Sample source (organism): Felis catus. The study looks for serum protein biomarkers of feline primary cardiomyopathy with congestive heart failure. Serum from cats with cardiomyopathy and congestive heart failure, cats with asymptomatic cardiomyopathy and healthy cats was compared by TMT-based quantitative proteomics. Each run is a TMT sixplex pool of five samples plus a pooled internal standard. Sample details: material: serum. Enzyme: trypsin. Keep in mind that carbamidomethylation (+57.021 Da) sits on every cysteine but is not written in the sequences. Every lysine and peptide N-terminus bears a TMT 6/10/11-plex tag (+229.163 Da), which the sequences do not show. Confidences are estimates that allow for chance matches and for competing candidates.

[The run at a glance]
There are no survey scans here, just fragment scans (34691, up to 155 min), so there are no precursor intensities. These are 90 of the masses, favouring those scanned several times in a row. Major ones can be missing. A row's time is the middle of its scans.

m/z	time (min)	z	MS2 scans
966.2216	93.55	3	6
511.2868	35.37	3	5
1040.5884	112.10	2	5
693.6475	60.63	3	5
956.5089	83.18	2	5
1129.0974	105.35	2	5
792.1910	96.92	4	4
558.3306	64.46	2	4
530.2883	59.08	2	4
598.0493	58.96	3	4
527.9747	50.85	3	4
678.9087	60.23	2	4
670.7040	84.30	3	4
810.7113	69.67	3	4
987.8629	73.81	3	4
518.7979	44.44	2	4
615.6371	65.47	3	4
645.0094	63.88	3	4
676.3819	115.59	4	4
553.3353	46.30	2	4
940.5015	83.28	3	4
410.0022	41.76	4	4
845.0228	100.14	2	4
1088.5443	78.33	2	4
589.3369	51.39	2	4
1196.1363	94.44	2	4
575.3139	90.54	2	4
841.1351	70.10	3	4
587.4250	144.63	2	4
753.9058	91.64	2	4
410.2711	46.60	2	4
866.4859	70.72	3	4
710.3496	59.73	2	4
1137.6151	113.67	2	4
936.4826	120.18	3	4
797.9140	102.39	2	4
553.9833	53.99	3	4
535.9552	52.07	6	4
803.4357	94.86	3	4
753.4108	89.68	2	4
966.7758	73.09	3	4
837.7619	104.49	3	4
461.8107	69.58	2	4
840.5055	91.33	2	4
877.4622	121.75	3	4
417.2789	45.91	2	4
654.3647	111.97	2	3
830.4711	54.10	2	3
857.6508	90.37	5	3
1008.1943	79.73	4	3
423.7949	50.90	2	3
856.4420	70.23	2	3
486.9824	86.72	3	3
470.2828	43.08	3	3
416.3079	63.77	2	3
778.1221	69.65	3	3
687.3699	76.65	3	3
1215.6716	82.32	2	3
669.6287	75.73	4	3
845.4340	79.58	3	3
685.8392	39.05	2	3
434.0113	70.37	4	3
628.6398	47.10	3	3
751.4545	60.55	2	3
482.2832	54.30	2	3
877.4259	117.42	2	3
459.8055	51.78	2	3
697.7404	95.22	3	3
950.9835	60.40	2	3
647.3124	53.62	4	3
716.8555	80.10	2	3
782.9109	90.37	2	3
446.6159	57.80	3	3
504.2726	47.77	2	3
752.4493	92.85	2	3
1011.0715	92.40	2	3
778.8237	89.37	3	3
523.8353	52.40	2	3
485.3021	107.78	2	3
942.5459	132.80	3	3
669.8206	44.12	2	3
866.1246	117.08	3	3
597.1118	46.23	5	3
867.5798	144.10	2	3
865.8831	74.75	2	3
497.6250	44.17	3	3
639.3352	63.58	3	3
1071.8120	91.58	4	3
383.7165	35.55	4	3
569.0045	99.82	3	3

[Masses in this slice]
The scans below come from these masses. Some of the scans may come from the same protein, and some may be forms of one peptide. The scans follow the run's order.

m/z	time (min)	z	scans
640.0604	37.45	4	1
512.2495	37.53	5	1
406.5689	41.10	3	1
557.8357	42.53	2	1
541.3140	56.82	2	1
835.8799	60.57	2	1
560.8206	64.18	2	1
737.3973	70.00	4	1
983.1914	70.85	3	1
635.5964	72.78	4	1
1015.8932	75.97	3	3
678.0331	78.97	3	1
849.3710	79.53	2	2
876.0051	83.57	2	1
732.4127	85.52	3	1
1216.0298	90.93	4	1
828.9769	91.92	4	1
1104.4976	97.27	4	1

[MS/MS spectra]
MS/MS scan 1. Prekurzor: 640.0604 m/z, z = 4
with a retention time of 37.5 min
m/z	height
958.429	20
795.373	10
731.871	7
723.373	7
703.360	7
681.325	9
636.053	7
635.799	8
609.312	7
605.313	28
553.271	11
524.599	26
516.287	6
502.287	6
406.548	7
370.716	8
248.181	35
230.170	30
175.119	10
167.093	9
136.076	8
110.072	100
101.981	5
Proposed peptide: RPGAEPGHEGSTGHYNQYSQR
Confidence: very strong
Other contenders: none
Ion assignments: H immonium 110.072, Y immonium 136.076, y(1) 175.119, cleaved tag 230.170, b(5)++ 370.716, b(10)+++ 406.548, b(8)++ 516.287, y(4) 553.271, b(10)++ 609.312, p-NH3++++ 635.799, p-NH3++++ M+1 636.053, y(5) 681.325, b(12)++ 703.360, b(13)++ 731.871, y(6) 795.373, y(7) 958.429

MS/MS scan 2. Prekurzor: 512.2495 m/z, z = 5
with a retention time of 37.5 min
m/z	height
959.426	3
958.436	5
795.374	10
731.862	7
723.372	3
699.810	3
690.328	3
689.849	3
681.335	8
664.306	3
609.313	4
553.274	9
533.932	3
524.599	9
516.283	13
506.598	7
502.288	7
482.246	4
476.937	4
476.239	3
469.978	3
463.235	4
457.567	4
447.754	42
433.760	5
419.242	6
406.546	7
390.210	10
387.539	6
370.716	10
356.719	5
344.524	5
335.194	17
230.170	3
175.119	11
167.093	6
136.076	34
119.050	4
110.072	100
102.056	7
The same neutral mass as scan 1, at another charge and at about the same time. Shared peaks include scan 1's b(10)++, b(10)+++, b(13)++, y(1), y(4), y(5), y(6) and y(7).
Proposed peptide: RPGAEPGHEGSTGHYNQYSQR
Confidence: very strong
Other contenders: none
Ion assignments: E immonium 102.056, H immonium 110.072, Y immonium 136.076, y(1) 175.119, cleaved tag 230.170, b(8)+++ 344.524, b(5)++ 370.716, b(9)+++ 387.539, y(3) 390.210, b(10)+++ 406.546, b(6)++ 419.242, b(7)++ 447.754, b(8)++ 516.283, b(14)+++ 533.932, y(4) 553.274, b(10)++ 609.313, y(5)-NH3 664.306, y(5) 681.335, b(13)++ 731.862, y(6) 795.374, y(7) 958.436

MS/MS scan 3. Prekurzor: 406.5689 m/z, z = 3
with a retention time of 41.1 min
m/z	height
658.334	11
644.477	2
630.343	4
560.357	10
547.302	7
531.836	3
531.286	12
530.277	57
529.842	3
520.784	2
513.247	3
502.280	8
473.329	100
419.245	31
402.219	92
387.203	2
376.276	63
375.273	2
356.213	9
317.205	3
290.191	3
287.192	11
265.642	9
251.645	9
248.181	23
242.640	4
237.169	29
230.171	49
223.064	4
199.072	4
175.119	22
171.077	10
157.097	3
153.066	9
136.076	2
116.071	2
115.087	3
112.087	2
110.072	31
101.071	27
Proposed peptide: GN(deam)QQSPK
Confidence: very strong
Other contenders: none
Ion assignments: Q immonium 101.071, cleaved tag 230.171, y(2)++ 237.169, b(1) 287.192, y(1) 376.276, b(2) 402.219, y(2) 473.329, a(3) 502.280, b(3)-NH3 513.247, b(3) 530.277, y(3) 560.357, a(4) 630.343, b(4) 658.334

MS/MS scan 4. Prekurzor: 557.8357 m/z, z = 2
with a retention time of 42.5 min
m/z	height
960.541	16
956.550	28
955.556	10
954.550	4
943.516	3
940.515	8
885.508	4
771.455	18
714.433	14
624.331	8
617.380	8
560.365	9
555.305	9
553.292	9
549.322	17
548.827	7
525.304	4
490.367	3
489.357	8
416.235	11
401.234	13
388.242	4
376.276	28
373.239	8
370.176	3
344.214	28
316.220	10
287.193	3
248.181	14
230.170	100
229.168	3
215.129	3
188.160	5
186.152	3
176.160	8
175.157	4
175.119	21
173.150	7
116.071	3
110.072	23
Proposed peptide: NGPGPSK
Confidence: very strong
Other contenders: none
Ion assignments: cleaved tag 230.170, a(1) 316.220, b(1) 344.214, a(2) 373.239, y(1) 376.276, b(2) 401.234, p-H2O++ 548.827, p-NH3++ 549.322, b(4) 555.305, y(3) 560.365, y(4) 617.380, y(5) 714.433, y(6) 771.455

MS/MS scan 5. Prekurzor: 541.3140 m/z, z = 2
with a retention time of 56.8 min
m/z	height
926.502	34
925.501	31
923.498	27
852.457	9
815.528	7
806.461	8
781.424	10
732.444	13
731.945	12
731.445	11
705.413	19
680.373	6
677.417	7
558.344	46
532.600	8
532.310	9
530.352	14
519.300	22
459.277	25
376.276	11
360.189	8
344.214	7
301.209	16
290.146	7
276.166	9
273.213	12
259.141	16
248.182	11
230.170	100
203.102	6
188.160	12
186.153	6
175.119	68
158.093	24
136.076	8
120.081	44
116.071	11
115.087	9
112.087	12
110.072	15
Proposed peptide: ATGVFTTR
Confidence: very strong
Other contenders: none
Ion assignments: R-NH3 immonium 112.087, F immonium 120.081, y(1)-NH3 158.093, y(1) 175.119, int. TT 203.102, cleaved tag 230.170, y(2)-NH3 259.141, a(1) 273.213, y(2) 276.166, b(1) 301.209, y(3)-NH3 360.189, b(3) 459.277, a(4) 530.352, p-H2O++ 532.310, b(4) 558.344, a(5) 677.417, y(6) 680.373, b(5) 705.413, y(7) 781.424, b(6) 806.461

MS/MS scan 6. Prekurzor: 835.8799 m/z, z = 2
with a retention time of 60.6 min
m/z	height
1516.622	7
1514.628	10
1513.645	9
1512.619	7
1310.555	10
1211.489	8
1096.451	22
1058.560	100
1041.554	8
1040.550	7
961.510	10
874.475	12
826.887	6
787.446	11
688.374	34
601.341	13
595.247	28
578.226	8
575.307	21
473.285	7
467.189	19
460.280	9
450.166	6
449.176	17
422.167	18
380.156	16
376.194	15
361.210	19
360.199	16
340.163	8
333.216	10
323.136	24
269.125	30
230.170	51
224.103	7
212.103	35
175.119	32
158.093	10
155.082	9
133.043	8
Proposed peptide: MVDCTCLGEGSGR
Confidence: strong
Other contenders: none
Ion assignments: C(cam) immonium 133.043, y(1)-NH3 158.093, y(1) 175.119, cleaved tag 230.170, a(1) 333.216, b(1) 361.210, y(4) 376.194, b(2) 460.280, b(3) 575.307, y(10) 1096.451, y(11) 1211.489, y(12) 1310.555

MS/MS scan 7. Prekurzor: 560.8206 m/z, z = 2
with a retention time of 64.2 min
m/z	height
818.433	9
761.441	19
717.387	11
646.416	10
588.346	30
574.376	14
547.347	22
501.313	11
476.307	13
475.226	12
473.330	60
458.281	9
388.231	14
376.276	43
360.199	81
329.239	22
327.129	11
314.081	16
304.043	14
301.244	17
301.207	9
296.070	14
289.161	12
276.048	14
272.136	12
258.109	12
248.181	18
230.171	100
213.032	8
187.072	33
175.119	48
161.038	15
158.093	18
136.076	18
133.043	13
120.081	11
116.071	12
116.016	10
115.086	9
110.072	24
Proposed peptide: VFAVN(deam)QGR
Confidence: very strong
Other contenders: none
Ion assignments: F immonium 120.081, y(1)-NH3 158.093, y(1) 175.119, cleaved tag 230.171, a(1) 301.244, b(1) 329.239, y(3) 360.199, y(4) 475.226, b(2) 476.307, b(3) 547.347, b(4) 646.416, b(5) 761.441

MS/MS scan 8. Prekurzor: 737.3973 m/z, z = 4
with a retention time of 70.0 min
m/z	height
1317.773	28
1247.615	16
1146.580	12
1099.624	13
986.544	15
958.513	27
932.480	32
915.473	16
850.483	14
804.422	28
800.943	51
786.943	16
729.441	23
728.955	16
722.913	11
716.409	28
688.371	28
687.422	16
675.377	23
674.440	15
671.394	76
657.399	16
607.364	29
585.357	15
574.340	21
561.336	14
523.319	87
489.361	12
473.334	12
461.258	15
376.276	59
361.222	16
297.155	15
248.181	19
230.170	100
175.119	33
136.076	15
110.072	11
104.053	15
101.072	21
Proposed peptide: TEIDKPAQMQVTDVQENSISVR
Confidence: very strong
Other contenders: none
Ion assignments: Q immonium 101.072, M immonium 104.053, y(1) 175.119, cleaved tag 230.170, int. PAQ 297.155, y(3) 361.222, b(5)++ 523.319, y(5) 561.336, b(7)++ 607.364, b(8)++ 671.394, y(6) 675.377, b(4) 688.371, b(10)++ 800.943, y(7) 804.422, b(11)++ 850.483, y(8) 932.480, b(13)++ 958.513, y(10) 1146.580, y(11) 1247.615
Apparently also in the isolation window: SGSLLNNAIK (2+), giving y(1) 376.276, b(3) 461.258, y(2) 489.361, b(4) 574.340, y(4) 674.440, b(5) 687.422, b(8) 986.544

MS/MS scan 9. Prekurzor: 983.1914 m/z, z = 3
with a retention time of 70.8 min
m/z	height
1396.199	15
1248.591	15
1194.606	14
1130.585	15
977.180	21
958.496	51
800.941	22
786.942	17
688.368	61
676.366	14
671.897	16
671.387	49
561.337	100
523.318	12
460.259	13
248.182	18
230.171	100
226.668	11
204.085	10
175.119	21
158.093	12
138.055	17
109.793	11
Compared with scan 8, this peptide measures about 0.99 Da heavier. Recurring here: scan 8's b(4), b(5)++, b(8)++, b(10)++, b(13)++, y(1) and y(5). Moved by the same mass: that scan's y(6) to 676.366, y(11) to 1248.591.
Proposed peptide: TEIDKPAQMQVTDVQEN(deam)SISVR
Confidence: strong
Other contenders: none
Ion assignments: y(1)-NH3 158.093, y(1) 175.119, cleaved tag 230.171, b(2) 460.259, b(5)++ 523.318, y(5) 561.337, b(8)++ 671.387, y(6) 676.366, b(4) 688.368, b(10)++ 800.941, b(13)++ 958.496, p-H2O+++ 977.180, y(18)++ 1130.585, y(11) 1248.591

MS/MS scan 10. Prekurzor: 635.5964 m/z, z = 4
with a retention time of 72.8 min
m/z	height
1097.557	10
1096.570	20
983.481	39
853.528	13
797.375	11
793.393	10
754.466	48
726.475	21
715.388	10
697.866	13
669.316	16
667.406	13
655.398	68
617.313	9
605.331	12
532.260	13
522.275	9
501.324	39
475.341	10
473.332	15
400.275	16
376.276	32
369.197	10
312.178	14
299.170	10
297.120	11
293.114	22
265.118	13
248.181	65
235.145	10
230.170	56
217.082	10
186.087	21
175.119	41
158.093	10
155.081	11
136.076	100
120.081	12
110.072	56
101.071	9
Proposed peptide: GLTPGVVYEGQLISVQHYGHR
Confidence: very strong
Other contenders: none
Ion assignments: Q immonium 101.071, H immonium 110.072, Y immonium 136.076, int. PG 155.081, y(1)-NH3 158.093, y(1) 175.119, int. GQ 186.087, cleaved tag 230.170, int. YE-CO 265.118, int. YE 293.114, int. GQL 299.170, y(2) 312.178, y(3) 369.197, b(2) 400.275, a(3) 473.332, b(3) 501.324, y(4) 532.260, y(10)++ 605.331, b(5) 655.398, y(5) 669.316, y(12)++ 697.866, a(6) 726.475, b(6) 754.466, y(6) 797.375, b(7) 853.528, y(8) 983.481, y(9) 1096.570

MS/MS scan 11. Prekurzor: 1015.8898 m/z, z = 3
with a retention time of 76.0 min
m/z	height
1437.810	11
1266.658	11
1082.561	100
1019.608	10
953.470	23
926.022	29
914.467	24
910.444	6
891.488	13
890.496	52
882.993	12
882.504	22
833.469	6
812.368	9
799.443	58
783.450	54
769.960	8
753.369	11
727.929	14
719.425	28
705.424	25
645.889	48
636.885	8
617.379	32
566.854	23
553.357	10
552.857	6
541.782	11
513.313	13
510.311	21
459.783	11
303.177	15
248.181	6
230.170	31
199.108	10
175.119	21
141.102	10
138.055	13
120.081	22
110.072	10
Proposed peptide: TKTETITGFQVDAIPAN(deam)GQTPIQR
Confidence: very strong
Other contenders: none
Ion assignments: F immonium 120.081, y(1) 175.119, int. TP 199.108, cleaved tag 230.170, y(2) 303.177, b(4)++ 459.783, b(5)++ 510.311, y(4) 513.313, y(10)++ 541.782, b(6)++ 566.854, b(7)++ 617.379, b(8)-H2O++ 636.885, b(8)++ 645.889, b(9)++ 719.425, b(10)++ 783.450, y(7) 799.443, b(12)++ 890.496, y(8) 914.467, b(13)++ 926.022, b(5) 1019.608, y(10) 1082.561

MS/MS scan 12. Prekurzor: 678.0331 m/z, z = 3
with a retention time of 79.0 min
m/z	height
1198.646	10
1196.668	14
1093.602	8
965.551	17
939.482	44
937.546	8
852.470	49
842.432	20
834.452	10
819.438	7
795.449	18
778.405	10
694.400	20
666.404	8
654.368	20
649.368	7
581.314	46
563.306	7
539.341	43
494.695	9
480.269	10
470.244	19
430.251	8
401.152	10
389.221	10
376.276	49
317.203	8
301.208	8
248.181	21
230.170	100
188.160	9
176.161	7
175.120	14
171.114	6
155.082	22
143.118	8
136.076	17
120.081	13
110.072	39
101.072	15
Proposed peptide: SYTITGLQPGMDYK
Confidence: very strong
Other contenders: none
Ion assignments: Q immonium 101.072, Y immonium 136.076, int. GL-CO 143.118, int. PG 155.082, int. GL 171.114, cleaved tag 230.170, b(1) 317.203, y(1) 376.276, int. PGMD 401.152, y(6)++ 470.244, b(2) 480.269, y(2) 539.341, b(3)-H2O 563.306, b(3) 581.314, y(3) 654.368, a(4) 666.404, b(4) 694.400, b(5) 795.449, b(6)-H2O 834.452, y(5) 842.432, b(6) 852.470, y(6) 939.482, b(7) 965.551, b(8) 1093.602

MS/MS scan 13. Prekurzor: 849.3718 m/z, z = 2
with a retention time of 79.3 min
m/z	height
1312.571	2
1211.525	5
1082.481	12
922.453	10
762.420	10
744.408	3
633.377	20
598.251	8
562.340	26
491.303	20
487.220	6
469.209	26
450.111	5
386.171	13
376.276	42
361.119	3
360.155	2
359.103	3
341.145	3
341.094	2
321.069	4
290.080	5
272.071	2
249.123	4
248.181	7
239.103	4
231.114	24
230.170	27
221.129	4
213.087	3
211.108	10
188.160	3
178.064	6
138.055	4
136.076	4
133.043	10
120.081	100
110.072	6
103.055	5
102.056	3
Proposed peptide: not identified

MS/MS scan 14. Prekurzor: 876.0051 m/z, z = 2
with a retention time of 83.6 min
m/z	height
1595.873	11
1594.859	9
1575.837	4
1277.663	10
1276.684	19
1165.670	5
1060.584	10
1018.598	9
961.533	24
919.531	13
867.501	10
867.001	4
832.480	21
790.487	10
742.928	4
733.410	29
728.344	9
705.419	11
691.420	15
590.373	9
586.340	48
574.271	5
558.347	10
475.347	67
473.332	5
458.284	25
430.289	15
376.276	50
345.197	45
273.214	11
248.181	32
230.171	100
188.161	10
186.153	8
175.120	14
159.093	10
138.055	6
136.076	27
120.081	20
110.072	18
Proposed peptide: DLQFVEVTDVK
Confidence: very strong
Other contenders: none
Ion assignments: F immonium 120.081, cleaved tag 230.171, b(1) 345.197, y(1) 376.276, a(2) 430.289, b(2) 458.284, y(2) 475.347, a(3) 558.347, b(3) 586.340, y(3) 590.373, y(4) 691.420, a(4) 705.419, b(4) 733.410, y(5) 790.487, b(5) 832.480, p-H2O++ 867.001, p-NH3++ 867.501, y(6) 919.531, b(6) 961.533, y(7) 1018.598, b(7) 1060.584, y(8) 1165.670, b(9) 1276.684

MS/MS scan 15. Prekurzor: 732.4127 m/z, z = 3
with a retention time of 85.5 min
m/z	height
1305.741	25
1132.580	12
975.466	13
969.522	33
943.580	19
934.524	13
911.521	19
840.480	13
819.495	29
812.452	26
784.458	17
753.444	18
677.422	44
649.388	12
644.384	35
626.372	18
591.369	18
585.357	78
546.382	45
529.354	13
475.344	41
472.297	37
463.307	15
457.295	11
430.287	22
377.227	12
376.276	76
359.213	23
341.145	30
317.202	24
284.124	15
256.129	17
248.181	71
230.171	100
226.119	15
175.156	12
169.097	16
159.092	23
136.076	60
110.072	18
Proposed peptide: NLQPASEYTATLMAVK
Confidence: very strong
Other contenders: none
Ion assignments: Y immonium 136.076, cleaved tag 230.171, int. PAS 256.129, y(1) 376.276, b(2) 457.295, y(2) 475.344, y(3)-NH3 529.354, y(3) 546.382, b(3) 585.357, y(4) 677.422, b(5) 753.444, b(6) 840.480, b(7) 969.522, b(8) 1132.580

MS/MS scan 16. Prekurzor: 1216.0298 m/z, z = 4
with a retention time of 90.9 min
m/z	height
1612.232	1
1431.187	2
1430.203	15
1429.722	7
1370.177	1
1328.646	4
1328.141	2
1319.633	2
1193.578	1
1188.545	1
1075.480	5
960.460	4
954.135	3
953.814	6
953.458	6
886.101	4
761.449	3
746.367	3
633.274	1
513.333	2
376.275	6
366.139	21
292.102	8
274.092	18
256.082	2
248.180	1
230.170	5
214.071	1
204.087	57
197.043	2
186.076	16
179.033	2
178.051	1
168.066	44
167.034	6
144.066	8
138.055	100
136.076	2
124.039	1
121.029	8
Proposed peptide: DQCIVDDITYNVN(HexNAc4Hex5NeuAc2)DTFHK via the M+1 peak
Confidence: strong
Other contenders: none
Ion assignments: Y immonium 136.076, HexNAc fragment oxonium 138.055, HexNAc fragment oxonium 144.066, HexNAc-2H2O oxonium 168.066, HexNAc-H2O oxonium 186.076, HexNAc oxonium 204.087, cleaved tag 230.170, NeuAc-H2O oxonium 274.092, NeuAc oxonium 292.102, HexHexNAc oxonium 366.139, y(1) 376.275, y(2) 513.333, b(4) 746.367, y(4) 761.449, Y1+++ 953.458, b(6) 960.460, b(7) 1075.480, Y0++ 1328.141, Y0++ M+1 1328.646

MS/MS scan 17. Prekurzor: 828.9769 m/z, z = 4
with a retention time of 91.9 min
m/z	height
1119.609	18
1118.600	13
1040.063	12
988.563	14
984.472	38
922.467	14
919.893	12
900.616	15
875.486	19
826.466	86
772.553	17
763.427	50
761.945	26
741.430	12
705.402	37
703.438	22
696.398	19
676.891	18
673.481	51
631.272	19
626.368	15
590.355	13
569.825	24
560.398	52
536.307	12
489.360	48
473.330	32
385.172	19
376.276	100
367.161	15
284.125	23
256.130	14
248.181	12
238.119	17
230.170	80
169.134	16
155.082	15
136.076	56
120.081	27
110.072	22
Proposed peptide: PRPGVTEATITGLEPGTEYTIQVIALK
Confidence: strong
Other contenders: none
Ion assignments: Y immonium 136.076, int. PG 155.082, cleaved tag 230.170, int. PGT-H2O 238.119, int. PGT 256.130, int. EPG 284.125, y(1) 376.276, int. EPGT 385.172, y(2) 489.360, y(3) 560.398, b(9)++ 569.825, b(10)++ 626.368, y(4) 673.481, b(11)++ 676.891, b(12)-H2O++ 696.398, b(12)++ 705.402, b(13)++ 761.945, y(5) 772.553, b(14)++ 826.466, y(6) 900.616

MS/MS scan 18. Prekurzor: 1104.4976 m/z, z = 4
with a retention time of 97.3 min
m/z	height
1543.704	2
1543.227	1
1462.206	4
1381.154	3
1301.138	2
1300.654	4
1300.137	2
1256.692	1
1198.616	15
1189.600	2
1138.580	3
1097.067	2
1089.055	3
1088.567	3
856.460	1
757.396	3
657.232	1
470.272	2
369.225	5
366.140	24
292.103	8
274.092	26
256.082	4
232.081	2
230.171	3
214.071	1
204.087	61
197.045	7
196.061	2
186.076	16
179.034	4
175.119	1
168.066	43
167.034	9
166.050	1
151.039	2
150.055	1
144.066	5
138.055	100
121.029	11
Proposed peptide: FTNETDSTVIVTWTPPR carrying about 2222 Da of N-glycan of unsettled composition
Confidence: strong
Other contenders: none
Ion assignments: HexNAc fragment oxonium 138.055, HexNAc fragment oxonium 144.066, HexNAc-2H2O oxonium 168.066, y(1) 175.119, HexNAc-H2O oxonium 186.076, HexNAc oxonium 204.087, cleaved tag 230.171, NeuAc-H2O oxonium 274.092, NeuAc oxonium 292.103, HexHexNAc oxonium 366.140, y(3) 369.225, y(4) 470.272, HexHexNAcNeuAc oxonium 657.232, y(6) 757.396, y(7) 856.460, Y0++ 1097.067, Y1++ 1198.616, y(11) 1256.692, Y2++ 1300.137, Y3++ 1381.154, Y4++ 1462.206, Y5++ 1543.227

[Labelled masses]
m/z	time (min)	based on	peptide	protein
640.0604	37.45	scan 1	RPGAEPGHEGSTGHYNQYSQR	FN1
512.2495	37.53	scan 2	RPGAEPGHEGSTGHYNQYSQR	FN1
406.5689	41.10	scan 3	GN(deam)QQSPK	FN1
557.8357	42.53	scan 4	NGPGPSK	FN1
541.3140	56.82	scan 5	ATGVFTTR	FN1
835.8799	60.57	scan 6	MVDCTCLGEGSGR	FN1
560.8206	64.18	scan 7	VFAVN(deam)QGR	FN1
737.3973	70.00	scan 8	TEIDKPAQMQVTDVQENSISVR	FN1
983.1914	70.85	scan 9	TEIDKPAQMQVTDVQEN(deam)SISVR	FN1
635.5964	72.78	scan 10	GLTPGVVYEGQLISVQHYGHR	FN1
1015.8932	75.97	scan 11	TKTETITGFQVDAIPAN(deam)GQTPIQR	FN1
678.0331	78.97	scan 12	SYTITGLQPGMDYK	FN1
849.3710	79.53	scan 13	not assigned	-
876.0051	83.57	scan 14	DLQFVEVTDVK	FN1
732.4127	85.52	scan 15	NLQPASEYTATLMAVK	FN1
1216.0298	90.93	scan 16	DQCIVDDITYNVN(HexNAc4Hex5NeuAc2)DTFHK via the M+1 peak	FN1
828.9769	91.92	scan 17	PRPGVTEATITGLEPGTEYTIQVIALK	FN1
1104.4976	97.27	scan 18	FTNETDSTVIVTWTPPR plus an N-glycan near 2222 Da; its composition is open	FN1

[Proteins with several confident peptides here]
- Scans 1, 2, 3, 4, 5, 6, 7, 8, 9, 10, 11, 12, 14, 15, 16, 17 and 18: 15 peptides of Fibronectin (FN1, A0ABI7ZSN8). These scans cover residues 210-222, 516-533, 670-690, 912-922, 977-984, 1005-1021, 1055-1085, 1540-1561, 1580-1586, 1836-1859, 1867-1880, 1951-1977 and 2334-2354 of its 2384 residues.